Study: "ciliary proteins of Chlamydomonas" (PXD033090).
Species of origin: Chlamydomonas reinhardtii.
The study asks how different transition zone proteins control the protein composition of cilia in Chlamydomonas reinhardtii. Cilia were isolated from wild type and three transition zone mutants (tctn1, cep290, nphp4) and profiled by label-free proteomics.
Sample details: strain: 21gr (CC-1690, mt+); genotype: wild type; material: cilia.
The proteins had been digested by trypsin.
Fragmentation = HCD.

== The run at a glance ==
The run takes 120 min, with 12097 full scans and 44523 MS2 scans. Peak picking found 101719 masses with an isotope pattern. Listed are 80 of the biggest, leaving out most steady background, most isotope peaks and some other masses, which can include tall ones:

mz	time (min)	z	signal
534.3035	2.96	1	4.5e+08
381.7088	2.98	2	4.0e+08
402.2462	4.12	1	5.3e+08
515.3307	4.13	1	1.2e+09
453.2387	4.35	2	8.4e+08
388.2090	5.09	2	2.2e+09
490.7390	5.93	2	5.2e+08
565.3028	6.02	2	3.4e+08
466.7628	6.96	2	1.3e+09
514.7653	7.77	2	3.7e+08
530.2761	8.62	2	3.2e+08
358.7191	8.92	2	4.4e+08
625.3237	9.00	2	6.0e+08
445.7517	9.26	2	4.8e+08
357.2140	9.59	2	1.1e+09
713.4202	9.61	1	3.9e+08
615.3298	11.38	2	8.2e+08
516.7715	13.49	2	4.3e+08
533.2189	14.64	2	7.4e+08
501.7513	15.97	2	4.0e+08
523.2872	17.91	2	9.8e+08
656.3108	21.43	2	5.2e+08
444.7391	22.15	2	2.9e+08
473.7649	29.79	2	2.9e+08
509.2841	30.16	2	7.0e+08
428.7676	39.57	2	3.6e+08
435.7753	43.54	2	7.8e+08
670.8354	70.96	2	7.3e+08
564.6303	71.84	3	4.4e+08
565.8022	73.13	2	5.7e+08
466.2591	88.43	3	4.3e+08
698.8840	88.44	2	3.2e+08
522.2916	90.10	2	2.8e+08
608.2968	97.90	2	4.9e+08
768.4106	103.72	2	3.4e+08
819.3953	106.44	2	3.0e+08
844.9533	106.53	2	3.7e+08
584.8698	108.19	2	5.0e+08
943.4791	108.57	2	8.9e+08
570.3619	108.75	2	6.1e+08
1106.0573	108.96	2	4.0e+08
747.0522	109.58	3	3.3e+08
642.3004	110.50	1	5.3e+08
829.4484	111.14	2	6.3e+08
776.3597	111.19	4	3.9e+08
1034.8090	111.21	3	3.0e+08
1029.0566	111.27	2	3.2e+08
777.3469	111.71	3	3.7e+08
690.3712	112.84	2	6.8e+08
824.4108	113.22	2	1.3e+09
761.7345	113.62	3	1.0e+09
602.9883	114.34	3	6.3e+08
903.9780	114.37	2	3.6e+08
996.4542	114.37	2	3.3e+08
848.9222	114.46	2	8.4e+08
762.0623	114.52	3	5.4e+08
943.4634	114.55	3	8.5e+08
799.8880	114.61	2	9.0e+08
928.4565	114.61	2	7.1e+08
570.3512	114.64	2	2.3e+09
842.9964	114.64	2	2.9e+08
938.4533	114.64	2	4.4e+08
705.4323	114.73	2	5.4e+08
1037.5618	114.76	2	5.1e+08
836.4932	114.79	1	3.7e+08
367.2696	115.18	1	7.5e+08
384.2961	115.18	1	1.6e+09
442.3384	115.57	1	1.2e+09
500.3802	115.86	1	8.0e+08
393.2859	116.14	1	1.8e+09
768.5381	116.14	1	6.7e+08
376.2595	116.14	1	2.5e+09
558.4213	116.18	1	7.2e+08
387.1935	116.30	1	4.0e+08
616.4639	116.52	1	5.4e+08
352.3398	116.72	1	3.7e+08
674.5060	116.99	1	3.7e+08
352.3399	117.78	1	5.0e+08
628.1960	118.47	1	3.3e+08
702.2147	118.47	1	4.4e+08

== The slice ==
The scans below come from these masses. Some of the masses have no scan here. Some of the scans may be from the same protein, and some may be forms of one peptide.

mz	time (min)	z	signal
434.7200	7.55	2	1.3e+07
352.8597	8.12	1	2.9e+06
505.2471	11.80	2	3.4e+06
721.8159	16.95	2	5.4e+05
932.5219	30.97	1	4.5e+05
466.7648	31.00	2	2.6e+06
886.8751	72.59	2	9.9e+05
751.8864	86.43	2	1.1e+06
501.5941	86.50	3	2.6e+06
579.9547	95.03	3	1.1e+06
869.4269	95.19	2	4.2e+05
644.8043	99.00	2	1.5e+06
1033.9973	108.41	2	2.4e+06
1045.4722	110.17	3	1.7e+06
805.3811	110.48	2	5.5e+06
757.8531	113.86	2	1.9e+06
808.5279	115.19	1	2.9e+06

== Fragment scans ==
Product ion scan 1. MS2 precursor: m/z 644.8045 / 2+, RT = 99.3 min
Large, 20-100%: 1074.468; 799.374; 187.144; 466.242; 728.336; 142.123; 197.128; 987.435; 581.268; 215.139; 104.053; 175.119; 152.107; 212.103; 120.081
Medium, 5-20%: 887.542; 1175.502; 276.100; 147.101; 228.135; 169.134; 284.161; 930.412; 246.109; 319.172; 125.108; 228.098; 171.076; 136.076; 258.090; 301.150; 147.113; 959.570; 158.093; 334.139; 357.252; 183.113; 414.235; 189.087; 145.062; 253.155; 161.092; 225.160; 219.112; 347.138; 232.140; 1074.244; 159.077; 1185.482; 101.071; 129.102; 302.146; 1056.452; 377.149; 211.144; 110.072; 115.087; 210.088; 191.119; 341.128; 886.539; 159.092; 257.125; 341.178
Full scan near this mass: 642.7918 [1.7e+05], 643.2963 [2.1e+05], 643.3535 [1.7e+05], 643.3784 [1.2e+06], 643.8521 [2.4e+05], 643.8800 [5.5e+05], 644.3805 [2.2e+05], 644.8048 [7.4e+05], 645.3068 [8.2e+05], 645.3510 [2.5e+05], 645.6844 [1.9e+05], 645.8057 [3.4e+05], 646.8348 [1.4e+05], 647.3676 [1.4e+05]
Fragment assignments:
mz,ion
175.12,y1 +R
232.14,y2 +G
319.17,y3 +S
466.24,y4 +F
581.27,y5 +D
728.34,y6 +F
799.37,y7 +A
930.41,y8 +M
987.44,y9 +G
1074.47,y10 +S
215.14,b2 +LT
158.09,y1-NH3
302.15,y3-NH3
1056.45,y10-H2O
197.13,b2-H2O
284.16,b3-H2O
341.18,b4-H2O
187.14,a2
145.06,int SG
161.09,int TS-CO
171.08,int TS-H2O
189.09,int TS
191.12,int AF-CO
219.11,int AF
228.10,int TSG-H2O
246.11,int TSG
258.09,int SGM-H2O
276.10,int SGM
334.14,int AFD
347.14,int SGMA
377.15,int TSGM
104.05,immonium M
120.08,immonium F
Possible identities: {"LTSGMAFDFSGR": "firm"}
Protein: Dynein axonemal intermediate chain 4 (BOP5, Q5XPS1)

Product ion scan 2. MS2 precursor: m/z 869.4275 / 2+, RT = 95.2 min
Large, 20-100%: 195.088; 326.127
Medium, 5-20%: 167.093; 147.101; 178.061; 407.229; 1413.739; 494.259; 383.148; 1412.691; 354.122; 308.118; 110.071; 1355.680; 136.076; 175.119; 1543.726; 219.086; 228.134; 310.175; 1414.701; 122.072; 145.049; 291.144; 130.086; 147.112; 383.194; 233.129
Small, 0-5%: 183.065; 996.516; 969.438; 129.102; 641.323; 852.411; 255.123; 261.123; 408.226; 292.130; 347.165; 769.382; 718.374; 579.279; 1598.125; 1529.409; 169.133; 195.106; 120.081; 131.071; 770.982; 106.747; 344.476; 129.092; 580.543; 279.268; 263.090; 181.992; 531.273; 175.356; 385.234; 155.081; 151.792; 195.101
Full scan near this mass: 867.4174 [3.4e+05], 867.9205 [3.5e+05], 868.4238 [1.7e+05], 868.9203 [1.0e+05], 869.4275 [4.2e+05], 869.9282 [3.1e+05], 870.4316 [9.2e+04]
Fragment assignments:
mz,ion
147.11,y1 +K
310.18,y2 +Y
407.23,y3 +P
494.26,y4 +S
641.32,y5 +F
769.38,y6 +Q
996.52,y8 +QV
1355.68,y11 +PVY
195.09,b2 +GH
326.13,b3 +M
383.15,b4 +G
579.28,b6 +PV
129.10,y1-H2O
130.09,y1-NH3
308.12,b3-H2O
167.09,a2
155.08,int GP
228.13,int QV
233.13,int PY-CO
261.12,int PY
292.13,int YQ
110.07,immonium H
120.08,immonium F
136.08,immonium Y
Possible identities: {"GHMGPVYQVQFSPYK": "firm"}
Protein: Dynein axonemal intermediate chain 4 (BOP5, Q5XPS1)

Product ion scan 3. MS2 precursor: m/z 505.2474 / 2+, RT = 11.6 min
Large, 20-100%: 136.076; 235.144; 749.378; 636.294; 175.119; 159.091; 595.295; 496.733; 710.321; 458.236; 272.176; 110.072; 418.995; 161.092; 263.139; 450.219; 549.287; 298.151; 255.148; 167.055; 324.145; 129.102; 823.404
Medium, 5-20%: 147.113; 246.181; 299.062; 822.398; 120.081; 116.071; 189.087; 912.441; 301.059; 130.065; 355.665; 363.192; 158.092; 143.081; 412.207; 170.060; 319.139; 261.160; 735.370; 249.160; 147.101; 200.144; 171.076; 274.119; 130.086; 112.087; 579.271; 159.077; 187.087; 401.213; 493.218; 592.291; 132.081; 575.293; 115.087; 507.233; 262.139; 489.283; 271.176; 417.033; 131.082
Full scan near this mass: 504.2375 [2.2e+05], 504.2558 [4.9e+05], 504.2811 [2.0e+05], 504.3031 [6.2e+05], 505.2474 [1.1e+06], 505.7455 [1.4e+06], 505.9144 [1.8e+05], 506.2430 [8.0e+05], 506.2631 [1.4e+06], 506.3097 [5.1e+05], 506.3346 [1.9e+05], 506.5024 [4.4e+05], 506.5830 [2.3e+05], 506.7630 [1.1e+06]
Fragment assignments:
mz,ion
175.12,y1 +R
401.21,y3 +PE
458.24,y4 +G
595.30,y5 +H
298.15,y5++
710.32,y6 +D
355.67,y6++
823.40,y7 +L
412.21,y7++
158.09,y1-NH3
272.18,a2
496.73,precursor-NH3++
110.07,immonium H
112.09,immonium R-NH3
159.09,immonium W
Possible identities: {"WLDHGPER": "firm"}
Protein: Dynein axonemal intermediate chain 4 (BOP5, Q5XPS1)

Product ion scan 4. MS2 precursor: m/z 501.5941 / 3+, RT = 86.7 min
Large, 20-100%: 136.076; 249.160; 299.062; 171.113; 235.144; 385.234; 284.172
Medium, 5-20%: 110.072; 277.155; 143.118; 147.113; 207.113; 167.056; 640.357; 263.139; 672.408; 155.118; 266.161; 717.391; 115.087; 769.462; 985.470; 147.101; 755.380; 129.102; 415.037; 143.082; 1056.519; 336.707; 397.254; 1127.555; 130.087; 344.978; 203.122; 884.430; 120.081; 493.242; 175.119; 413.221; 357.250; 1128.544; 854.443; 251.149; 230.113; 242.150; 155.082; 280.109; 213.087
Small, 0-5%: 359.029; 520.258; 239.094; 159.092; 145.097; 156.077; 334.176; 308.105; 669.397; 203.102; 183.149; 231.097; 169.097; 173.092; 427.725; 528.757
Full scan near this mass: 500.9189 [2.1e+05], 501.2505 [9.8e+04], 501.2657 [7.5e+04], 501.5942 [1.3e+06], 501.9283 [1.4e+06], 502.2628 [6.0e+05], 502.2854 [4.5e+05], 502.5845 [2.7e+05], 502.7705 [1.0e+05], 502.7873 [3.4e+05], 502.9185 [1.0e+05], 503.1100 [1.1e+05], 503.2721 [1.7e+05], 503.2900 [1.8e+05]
Fragment assignments:
mz,ion
147.11,y1 +K
284.17,y2 +H
397.25,y3 +L
640.36,y5 +GW
755.38,y6 +D
884.43,y7 +E
985.47,y8 +T
493.24,y8++
1056.52,y9 +A
528.76,y9++
1127.56,y10 +A
277.16,b2 +IY
129.10,y1-H2O
130.09,y1-NH3
266.16,y2-H2O
249.16,a2
115.09,int AA-CO
143.08,int AA
143.12,int VA-CO
145.10,int AT-CO
155.08,int AT-H2O
171.11,int VA
173.09,int AT
203.10,int TE-CO
213.09,int TE-H2O
231.10,int TE
235.14,int YV-CO
242.15,int VAA
251.15,int LH
263.14,int YV
334.18,int YVA
110.07,immonium H
136.08,immonium Y
159.09,immonium W
Possible identities: {"IYVAATEDGWLHK": "firm"}
Protein: Dynein axonemal intermediate chain 4 (BOP5, Q5XPS1)

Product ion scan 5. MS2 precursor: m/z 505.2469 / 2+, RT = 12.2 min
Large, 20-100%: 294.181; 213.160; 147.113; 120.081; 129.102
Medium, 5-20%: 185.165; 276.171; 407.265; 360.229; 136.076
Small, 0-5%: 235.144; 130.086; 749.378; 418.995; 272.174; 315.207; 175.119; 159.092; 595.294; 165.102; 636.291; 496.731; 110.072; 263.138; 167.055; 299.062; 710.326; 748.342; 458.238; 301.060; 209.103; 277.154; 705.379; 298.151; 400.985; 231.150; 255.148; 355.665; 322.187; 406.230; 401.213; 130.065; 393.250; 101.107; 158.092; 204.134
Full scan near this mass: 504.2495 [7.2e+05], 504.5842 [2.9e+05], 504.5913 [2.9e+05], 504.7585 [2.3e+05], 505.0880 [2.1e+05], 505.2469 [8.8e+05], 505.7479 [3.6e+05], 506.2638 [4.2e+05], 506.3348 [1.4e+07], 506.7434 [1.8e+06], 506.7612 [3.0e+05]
Same precursor as scan 3. Recurring here: that scan's y1, y3, y4, y5, y5++, y6 and y6++.
Fragment assignments:
mz,ion
175.12,y1 +R
401.21,y3 +PE
458.24,y4 +G
595.29,y5 +H
298.15,y5++
710.33,y6 +D
355.67,y6++
158.09,y1-NH3
272.17,a2
496.73,precursor-NH3++
110.07,immonium H
159.09,immonium W
Possible identities: {"WLDHGPER": "good"}
Protein: Dynein axonemal intermediate chain 4 (BOP5, Q5XPS1)

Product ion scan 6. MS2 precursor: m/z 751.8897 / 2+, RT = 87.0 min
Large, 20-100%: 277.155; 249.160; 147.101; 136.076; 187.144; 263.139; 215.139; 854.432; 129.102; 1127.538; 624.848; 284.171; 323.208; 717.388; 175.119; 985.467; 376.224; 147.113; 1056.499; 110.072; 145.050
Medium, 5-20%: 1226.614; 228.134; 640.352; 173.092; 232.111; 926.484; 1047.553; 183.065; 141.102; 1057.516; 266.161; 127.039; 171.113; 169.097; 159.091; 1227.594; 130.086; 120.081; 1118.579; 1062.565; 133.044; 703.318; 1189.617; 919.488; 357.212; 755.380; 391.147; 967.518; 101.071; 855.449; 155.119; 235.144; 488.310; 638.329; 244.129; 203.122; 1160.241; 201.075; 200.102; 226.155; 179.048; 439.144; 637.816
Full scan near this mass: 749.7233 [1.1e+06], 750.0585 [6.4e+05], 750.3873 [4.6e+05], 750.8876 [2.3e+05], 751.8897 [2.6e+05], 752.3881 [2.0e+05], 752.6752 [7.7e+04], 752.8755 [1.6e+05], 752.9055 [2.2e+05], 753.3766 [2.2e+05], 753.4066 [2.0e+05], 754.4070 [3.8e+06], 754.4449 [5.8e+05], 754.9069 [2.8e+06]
Same neutral mass as scan 4, at another charge and at about the same time. Shared peaks include that scan's b2, y1, y2, y5, y6, y8, y9 and y10.
Fragment assignments:
mz,ion
147.11,y1 +K
284.17,y2 +H
640.35,y5 +GWL
755.38,y6 +D
985.47,y8 +TE
1056.50,y9 +A
1127.54,y10 +A
1226.61,y11 +V
277.16,b2 +IY
376.22,b3 +V
129.10,y1-H2O
130.09,y1-NH3
266.16,y2-H2O
249.16,a2
244.13,int AAT
110.07,immonium H
136.08,immonium Y
159.09,immonium W
Possible identities: {"IYVAATEDGWLHK": "firm"}
Protein: Dynein axonemal intermediate chain 4 (BOP5, Q5XPS1)

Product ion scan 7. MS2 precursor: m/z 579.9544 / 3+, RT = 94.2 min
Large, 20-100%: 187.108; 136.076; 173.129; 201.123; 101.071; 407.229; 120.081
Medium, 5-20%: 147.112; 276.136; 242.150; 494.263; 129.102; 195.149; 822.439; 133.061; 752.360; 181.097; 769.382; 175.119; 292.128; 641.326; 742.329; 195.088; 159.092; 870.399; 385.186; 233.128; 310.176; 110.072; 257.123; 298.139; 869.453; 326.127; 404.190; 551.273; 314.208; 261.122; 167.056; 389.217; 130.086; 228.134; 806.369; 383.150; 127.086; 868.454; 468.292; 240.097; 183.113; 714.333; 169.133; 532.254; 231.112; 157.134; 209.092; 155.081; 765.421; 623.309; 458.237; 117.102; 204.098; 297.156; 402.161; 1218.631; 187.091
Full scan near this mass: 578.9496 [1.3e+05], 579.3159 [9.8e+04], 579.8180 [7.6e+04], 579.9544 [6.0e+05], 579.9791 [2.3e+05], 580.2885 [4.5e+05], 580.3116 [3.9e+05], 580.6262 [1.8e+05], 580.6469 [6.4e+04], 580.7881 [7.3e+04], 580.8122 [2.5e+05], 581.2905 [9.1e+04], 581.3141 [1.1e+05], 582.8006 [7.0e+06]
The same neutral mass as scan 2, at another charge. The peaks in common include scan 2's b3, b4, y1, y2, y3, y4, y5 and y6.
Fragment assignments:
mz,ion
147.11,y1 +K
310.18,y2 +Y
407.23,y3 +P
494.26,y4 +S
641.33,y5 +F
769.38,y6 +Q
868.45,y7 +V
195.09,b2 +GH
326.13,b3 +M
383.15,b4 +G
742.33,b7 +PVY
870.40,b8 +Q
129.10,y1-H2O
130.09,y1-NH3
389.22,y3-H2O
623.31,y5-H2O
752.36,y6-NH3
714.33,a7
385.19,int MGPV
101.07,immonium Q
110.07,immonium H
120.08,immonium F
136.08,immonium Y
Possible identities: {"GHMGPVYQVQFSPYK": "firm"}
Protein: Dynein axonemal intermediate chain 4 (BOP5, Q5XPS1)

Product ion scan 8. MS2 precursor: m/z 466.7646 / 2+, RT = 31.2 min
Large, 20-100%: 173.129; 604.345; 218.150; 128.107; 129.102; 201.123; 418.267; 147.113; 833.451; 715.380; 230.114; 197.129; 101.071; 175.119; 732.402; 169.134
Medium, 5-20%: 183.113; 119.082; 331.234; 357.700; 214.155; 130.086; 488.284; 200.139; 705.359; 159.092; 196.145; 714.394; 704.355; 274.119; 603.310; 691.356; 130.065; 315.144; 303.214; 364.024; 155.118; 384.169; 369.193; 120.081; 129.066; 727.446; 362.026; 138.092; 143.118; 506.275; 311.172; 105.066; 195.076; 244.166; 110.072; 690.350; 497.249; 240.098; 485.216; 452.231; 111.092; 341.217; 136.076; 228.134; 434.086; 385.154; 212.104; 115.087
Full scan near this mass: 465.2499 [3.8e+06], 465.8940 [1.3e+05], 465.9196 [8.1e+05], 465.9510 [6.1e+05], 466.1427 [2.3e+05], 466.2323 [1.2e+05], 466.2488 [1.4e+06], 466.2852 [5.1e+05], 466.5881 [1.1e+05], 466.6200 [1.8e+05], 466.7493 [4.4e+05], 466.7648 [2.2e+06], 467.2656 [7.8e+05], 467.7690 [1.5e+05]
Fragment assignments:
mz,ion
147.11,y1 +K
218.15,y2 +A
331.23,y3 +I
418.27,y4 +S
604.35,y5 +W
732.40,y6 +Q
833.45,y7 +T
201.12,b2 +VT
715.38,b6
129.10,y1-H2O
130.09,y1-NH3
200.14,y2-H2O
714.39,y6-H2O
357.70,y6-H2O++
183.11,b2-H2O
311.17,b3-H2O
497.25,b4-H2O
173.13,a2
212.10,int TQ-H2O
230.11,int TQ
274.12,int WS
315.14,int QW
101.07,immonium Q
159.09,immonium W
Possible identities: {"VTQWSIAK": "firm"}
Protein: Dynein axonemal intermediate chain 4 (BOP5, Q5XPS1)

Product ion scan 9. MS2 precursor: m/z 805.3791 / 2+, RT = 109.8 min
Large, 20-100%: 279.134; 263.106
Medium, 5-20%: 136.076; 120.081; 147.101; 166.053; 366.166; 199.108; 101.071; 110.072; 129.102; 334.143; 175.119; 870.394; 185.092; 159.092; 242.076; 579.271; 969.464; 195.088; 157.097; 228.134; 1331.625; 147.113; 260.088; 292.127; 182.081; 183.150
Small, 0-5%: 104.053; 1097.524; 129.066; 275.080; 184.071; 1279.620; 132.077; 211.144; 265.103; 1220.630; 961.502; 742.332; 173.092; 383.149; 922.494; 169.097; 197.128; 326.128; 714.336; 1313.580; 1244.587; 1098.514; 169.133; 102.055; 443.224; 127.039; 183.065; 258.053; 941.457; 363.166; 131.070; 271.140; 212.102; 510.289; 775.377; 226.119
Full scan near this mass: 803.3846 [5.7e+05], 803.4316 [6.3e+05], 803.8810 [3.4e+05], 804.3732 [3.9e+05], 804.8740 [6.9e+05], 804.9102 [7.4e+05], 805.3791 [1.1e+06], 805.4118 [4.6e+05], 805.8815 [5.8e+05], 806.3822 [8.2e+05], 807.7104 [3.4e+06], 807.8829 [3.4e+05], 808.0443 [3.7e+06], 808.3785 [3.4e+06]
Relative to scan 2, the neutral mass is about 128.10 Da lighter. The peaks in common include scan 2's b2, b3, b4 and b6. Moved by the same mass: scan 2's y2 to 182.08 (y1 here), y3 to 279.13 (y2 here), y4 to 366.17 (y3 here).
Fragment assignments:
mz,ion
182.08,y1 +Y
279.13,y2 +P
366.17,y3 +S
195.09,b2 +GH
326.13,b3 +M
383.15,b4 +G
579.27,b6 +PV
742.33,b7 +Y
870.39,b8 +Q
969.46,b9 +V
1097.52,b10 +Q
1244.59,b11 +F
1331.63,b12 +S
714.34,a7
157.10,int SP-CO
169.13,int PV-CO
185.09,int SP
197.13,int PV
228.13,int QV
292.13,int YQ
363.17,int QFS
101.07,immonium Q
104.05,immonium M
110.07,immonium H
120.08,immonium F
136.08,immonium Y
Possible identities: {"GHMGPVYQVQFSPY": "firm"}
Protein: Dynein axonemal intermediate chain 4 (BOP5, Q5XPS1)

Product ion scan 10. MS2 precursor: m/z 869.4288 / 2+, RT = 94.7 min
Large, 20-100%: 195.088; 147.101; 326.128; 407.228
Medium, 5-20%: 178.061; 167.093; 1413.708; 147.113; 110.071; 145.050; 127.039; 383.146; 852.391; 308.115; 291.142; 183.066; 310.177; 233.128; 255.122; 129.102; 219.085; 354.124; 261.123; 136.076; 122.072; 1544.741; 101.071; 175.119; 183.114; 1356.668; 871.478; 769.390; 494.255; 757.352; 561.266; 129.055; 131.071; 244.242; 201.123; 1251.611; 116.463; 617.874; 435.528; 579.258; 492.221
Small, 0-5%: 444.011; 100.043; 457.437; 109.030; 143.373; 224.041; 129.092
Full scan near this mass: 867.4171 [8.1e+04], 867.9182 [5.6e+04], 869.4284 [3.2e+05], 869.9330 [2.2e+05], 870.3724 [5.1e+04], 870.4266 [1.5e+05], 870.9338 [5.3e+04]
The same neutral mass as scan 7, in a different charge state. Recurring here: that scan's b2, b3, b4, y1, y2, y3, y4 and y6.
Fragment assignments:
mz,ion
147.11,y1 +K
310.18,y2 +Y
407.23,y3 +P
494.26,y4 +S
769.39,y6 +QF
195.09,b2 +GH
326.13,b3 +M
383.15,b4 +G
129.10,y1-H2O
308.12,b3-H2O
561.27,b6-H2O
852.39,b8-H2O
167.09,a2
233.13,int PY-CO
261.12,int PY
101.07,immonium Q
110.07,immonium H
136.08,immonium Y
Possible identities: {"GHMGPVYQVQFSPYK": "firm"}
Protein: Dynein axonemal intermediate chain 4 (BOP5, Q5XPS1)

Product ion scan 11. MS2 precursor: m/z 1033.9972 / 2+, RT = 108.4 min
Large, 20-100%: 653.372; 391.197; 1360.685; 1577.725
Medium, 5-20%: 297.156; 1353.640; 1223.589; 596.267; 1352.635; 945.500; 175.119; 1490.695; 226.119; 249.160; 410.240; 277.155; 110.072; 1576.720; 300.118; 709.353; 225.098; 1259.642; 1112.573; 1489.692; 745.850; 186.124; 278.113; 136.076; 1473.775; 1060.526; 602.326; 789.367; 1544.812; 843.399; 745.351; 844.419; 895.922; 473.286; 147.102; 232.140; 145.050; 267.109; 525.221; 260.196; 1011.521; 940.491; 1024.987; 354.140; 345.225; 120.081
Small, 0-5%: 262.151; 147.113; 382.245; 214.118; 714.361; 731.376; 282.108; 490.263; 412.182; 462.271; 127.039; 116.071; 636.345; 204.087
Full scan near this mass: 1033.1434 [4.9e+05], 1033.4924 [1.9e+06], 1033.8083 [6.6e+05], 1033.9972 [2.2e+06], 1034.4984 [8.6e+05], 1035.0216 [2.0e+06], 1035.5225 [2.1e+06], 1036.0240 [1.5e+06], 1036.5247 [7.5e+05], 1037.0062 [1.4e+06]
Fragment assignments:
mz,ion
175.12,y1 +R
232.14,y2 +G
345.23,y3 +L
473.29,y4 +Q
602.33,y5 +E
945.50,y8 +TLE
1060.53,y9 +D
1223.59,y10 +Y
1352.64,y11 +E
1489.69,y12 +H
745.35,y12++
1576.72,y13 +S
277.16,b2 +LY
391.20,b3 +N
490.26,b4 +V
714.36,b6 +SH
843.40,b7 +E
249.16,a2
462.27,a4
1024.99,precursor-NH3++
354.14,int SHE
110.07,immonium H
136.08,immonium Y
745.85,y12++ 13C
1353.64,y11 13C
1490.70,y12 13C
1577.73,y13 13C
Possible identities: {"LYNVSHEYDTLEEQLGR selected as M+1": "firm"}
Protein: Dynein axonemal intermediate chain 4 (BOP5, Q5XPS1)

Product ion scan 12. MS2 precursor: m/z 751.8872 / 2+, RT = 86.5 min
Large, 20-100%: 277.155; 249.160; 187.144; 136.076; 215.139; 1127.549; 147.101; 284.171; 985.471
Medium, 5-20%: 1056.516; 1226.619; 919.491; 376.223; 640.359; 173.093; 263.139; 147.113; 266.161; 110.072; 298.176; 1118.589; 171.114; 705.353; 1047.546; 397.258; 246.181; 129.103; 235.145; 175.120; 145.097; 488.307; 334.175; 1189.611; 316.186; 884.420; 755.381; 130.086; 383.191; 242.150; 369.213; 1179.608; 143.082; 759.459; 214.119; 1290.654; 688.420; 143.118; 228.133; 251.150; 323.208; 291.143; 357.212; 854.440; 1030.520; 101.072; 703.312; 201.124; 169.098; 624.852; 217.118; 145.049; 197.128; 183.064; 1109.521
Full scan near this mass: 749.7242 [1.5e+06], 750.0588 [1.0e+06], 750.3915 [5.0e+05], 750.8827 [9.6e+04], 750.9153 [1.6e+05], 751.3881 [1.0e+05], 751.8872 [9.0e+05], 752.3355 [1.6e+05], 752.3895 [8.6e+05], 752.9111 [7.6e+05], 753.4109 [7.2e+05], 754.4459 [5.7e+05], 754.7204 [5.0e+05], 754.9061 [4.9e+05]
Same neutral mass as scan 4, in a different charge state and at about the same time. The peaks in common include that scan's y2, y3, y5, y6, y7, y8, y9 and y10.
Fragment assignments:
mz,ion
147.11,y1 +K
284.17,y2 +H
397.26,y3 +L
640.36,y5 +GW
755.38,y6 +D
884.42,y7 +E
985.47,y8 +T
1056.52,y9 +A
1127.55,y10 +A
1226.62,y11 +V
277.16,b2 +IY
376.22,b3 +V
129.10,y1-H2O
130.09,y1-NH3
266.16,y2-H2O
1109.52,y10-H2O
249.16,a2
143.08,int AA
143.12,int VA-CO
145.10,int AT-CO
171.11,int VA
173.09,int AT
235.15,int YV-CO
242.15,int VAA
251.15,int LH
263.14,int YV
334.18,int YVA
110.07,immonium H
136.08,immonium Y
Possible identities: {"IYVAATEDGWLHK": "firm"}
Protein: Dynein axonemal intermediate chain 4 (BOP5, Q5XPS1)

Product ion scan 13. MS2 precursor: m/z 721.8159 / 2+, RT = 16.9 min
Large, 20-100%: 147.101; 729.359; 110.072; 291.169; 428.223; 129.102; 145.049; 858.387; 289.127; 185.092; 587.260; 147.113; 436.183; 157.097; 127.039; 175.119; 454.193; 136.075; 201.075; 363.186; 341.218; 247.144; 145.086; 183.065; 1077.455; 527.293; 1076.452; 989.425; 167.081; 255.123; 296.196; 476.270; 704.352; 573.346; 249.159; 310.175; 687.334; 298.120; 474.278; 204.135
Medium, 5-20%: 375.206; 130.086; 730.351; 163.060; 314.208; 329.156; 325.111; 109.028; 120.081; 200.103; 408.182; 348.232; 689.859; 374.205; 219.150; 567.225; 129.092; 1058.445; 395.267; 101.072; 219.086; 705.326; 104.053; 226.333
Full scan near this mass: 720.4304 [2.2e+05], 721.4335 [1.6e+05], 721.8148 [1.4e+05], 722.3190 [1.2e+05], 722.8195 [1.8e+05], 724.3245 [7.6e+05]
Fragment assignments:
mz,ion
147.11,y1 +K
204.14,y2 +G
291.17,y3 +S
428.22,y4 +H
527.29,y5 +V
729.36,y7 +SD
858.39,y8 +E
989.43,y9 +M
1076.45,y10 +S
587.26,y11++ +P
454.19,b5
129.10,y1-H2O
130.09,y1-NH3
1058.45,y10-H2O
436.18,b5-H2O
567.23,b6-H2O
101.07,immonium Q
104.05,immonium M
110.07,immonium H
1077.46,y10 13C
Possible identities: {"(-17.03)-QGTPSMESDVHSGK": "firm"}
Protein: Dynein axonemal intermediate chain 4 (BOP5, Q5XPS1)

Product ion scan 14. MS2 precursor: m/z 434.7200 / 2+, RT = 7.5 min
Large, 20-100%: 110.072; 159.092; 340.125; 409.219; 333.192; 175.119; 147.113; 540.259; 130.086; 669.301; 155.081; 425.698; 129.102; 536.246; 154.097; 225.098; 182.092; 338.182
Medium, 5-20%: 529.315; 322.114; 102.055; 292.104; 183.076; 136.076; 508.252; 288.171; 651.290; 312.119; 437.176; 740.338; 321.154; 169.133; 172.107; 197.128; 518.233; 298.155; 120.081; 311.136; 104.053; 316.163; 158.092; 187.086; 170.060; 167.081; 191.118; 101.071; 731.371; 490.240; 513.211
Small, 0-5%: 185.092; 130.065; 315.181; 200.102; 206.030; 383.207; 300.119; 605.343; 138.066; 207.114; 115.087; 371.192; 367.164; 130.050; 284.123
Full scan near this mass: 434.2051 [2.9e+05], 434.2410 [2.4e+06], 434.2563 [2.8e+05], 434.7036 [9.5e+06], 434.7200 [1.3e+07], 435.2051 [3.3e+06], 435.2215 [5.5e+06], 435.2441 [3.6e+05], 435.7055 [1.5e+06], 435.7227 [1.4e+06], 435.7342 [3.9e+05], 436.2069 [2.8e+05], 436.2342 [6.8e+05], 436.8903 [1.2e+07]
Fragment assignments:
mz,ion
147.11,y1 +K
333.19,y2 +W
529.32,y4 +PV
731.37,y6 +SD
225.10,b2 +HS
340.13,b3 +D
437.18,b4 +P
536.25,b5 +V
129.10,y1-H2O
130.09,y1-NH3
315.18,y2-H2O
316.16,y2-NH3
322.11,b3-H2O
518.23,b5-H2O
508.25,a5
169.13,int PV-CO
197.13,int PV
300.12,int SDP
383.21,int PVW
110.07,immonium H
159.09,immonium W
Possible identities: {"HSDPVWK": "firm"}
Protein: Dynein axonemal intermediate chain 4 (BOP5, Q5XPS1)

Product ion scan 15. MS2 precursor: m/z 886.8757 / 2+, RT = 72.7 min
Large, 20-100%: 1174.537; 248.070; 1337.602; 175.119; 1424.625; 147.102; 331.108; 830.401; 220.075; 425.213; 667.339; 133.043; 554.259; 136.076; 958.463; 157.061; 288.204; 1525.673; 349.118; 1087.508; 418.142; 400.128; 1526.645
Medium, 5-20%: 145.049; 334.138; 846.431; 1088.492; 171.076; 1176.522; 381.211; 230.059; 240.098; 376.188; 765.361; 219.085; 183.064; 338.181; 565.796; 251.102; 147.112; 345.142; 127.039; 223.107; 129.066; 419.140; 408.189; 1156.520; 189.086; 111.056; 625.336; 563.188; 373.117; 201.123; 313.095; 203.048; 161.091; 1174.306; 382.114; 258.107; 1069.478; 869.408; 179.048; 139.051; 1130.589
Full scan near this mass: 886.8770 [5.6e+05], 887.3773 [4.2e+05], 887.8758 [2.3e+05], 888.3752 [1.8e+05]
Fragment assignments:
mz,ion
175.12,y1 +R
338.18,y2 +Y
425.21,y3 +S
554.26,y4 +E
667.34,y5 +L
830.40,y6 +Y
958.46,y7 +Q
1087.51,y8 +E
1174.54,y9 +S
1337.60,y10 +Y
1424.63,y11 +S
1525.67,y12 +T
248.07,b2 +C(+57.02)S
349.12,b3 +T
408.19,y3-NH3
1156.52,y9-H2O
230.06,b2-H2O
331.11,b3-H2O
418.14,b4-H2O
133.04,a1
220.08,a2
161.09,int ST-CO
171.08,int ST-H2O
189.09,int ST
223.11,int SY-CO
240.10,int EQ-H2O
251.10,int SY
258.11,int EQ
345.14,int SEQ
136.08,immonium Y
Possible identities: {"C(+57.02)STSYSEQYLESYR": "firm"}
Protein: Dynein axonemal intermediate chain 4 (BOP5, Q5XPS1)

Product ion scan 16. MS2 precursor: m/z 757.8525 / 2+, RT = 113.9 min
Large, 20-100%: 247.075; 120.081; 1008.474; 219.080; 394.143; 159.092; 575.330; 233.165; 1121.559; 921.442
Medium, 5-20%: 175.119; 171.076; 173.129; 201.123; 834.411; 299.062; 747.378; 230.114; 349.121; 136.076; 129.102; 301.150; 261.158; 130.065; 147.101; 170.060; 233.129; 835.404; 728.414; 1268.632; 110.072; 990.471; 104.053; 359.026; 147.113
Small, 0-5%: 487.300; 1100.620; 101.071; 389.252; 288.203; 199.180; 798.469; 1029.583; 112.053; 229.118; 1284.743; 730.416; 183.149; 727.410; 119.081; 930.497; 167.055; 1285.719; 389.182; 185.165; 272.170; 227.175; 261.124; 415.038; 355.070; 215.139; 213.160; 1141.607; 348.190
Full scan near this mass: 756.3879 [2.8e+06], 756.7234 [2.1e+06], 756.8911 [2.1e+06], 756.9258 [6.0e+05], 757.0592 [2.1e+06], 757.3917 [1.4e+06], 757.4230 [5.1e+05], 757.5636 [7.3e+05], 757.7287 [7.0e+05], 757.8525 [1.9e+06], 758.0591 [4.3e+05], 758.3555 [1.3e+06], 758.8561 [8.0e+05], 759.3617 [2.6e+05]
Fragment assignments:
mz,ion
175.12,y1 +R
288.20,y2 +I
389.25,y3 +T
575.33,y4 +W
747.38,y6 +GD
834.41,y7 +S
921.44,y8 +S
1008.47,y9 +S
1121.56,y10 +I
1268.63,y11 +F
247.08,b2 +DM
394.14,b3 +F
990.47,y9-H2O
219.08,a2
173.13,int IS-CO
201.12,int IS
215.14,int TI
233.17,int FI-CO
261.16,int FI
348.19,int FIS
104.05,immonium M
120.08,immonium F
159.09,immonium W
Possible identities: {"DMFISSSGDWTIR": "firm"}
Protein: Dynein axonemal intermediate chain 4 (BOP5, Q5XPS1)

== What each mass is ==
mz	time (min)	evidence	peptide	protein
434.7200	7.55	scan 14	HSDPVWK	BOP5
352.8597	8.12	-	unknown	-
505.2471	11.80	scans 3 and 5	WLDHGPER	BOP5
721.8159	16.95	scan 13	(-17.03)-QGTPSMESDVHSGK	BOP5
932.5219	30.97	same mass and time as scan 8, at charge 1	VTQWSIAK	BOP5
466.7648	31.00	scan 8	VTQWSIAK	BOP5
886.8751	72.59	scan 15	C(+57.02)STSYSEQYLESYR	BOP5
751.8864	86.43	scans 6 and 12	IYVAATEDGWLHK	BOP5
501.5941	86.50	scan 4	IYVAATEDGWLHK	BOP5
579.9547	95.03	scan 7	GHMGPVYQVQFSPYK	BOP5
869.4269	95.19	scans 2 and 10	GHMGPVYQVQFSPYK	BOP5
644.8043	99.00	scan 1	LTSGMAFDFSGR	BOP5
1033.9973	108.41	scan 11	LYNVSHEYDTLEEQLGR selected as M+1	BOP5
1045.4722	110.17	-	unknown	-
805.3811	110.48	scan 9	GHMGPVYQVQFSPY	BOP5
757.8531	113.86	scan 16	DMFISSSGDWTIR	BOP5
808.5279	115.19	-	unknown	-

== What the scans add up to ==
- Scans 1, 2, 3, 4, 5, 6, 7, 8, 9, 10, 11, 12, 13, 14, 15 and 16: 11 peptides of Dynein axonemal intermediate chain 4 (BOP5, Q5XPS1). These scans cover residues 766-786, 789-796, 809-816, 861-872, 876-917, 919-931 and 1021-1037 of its 1057 residues.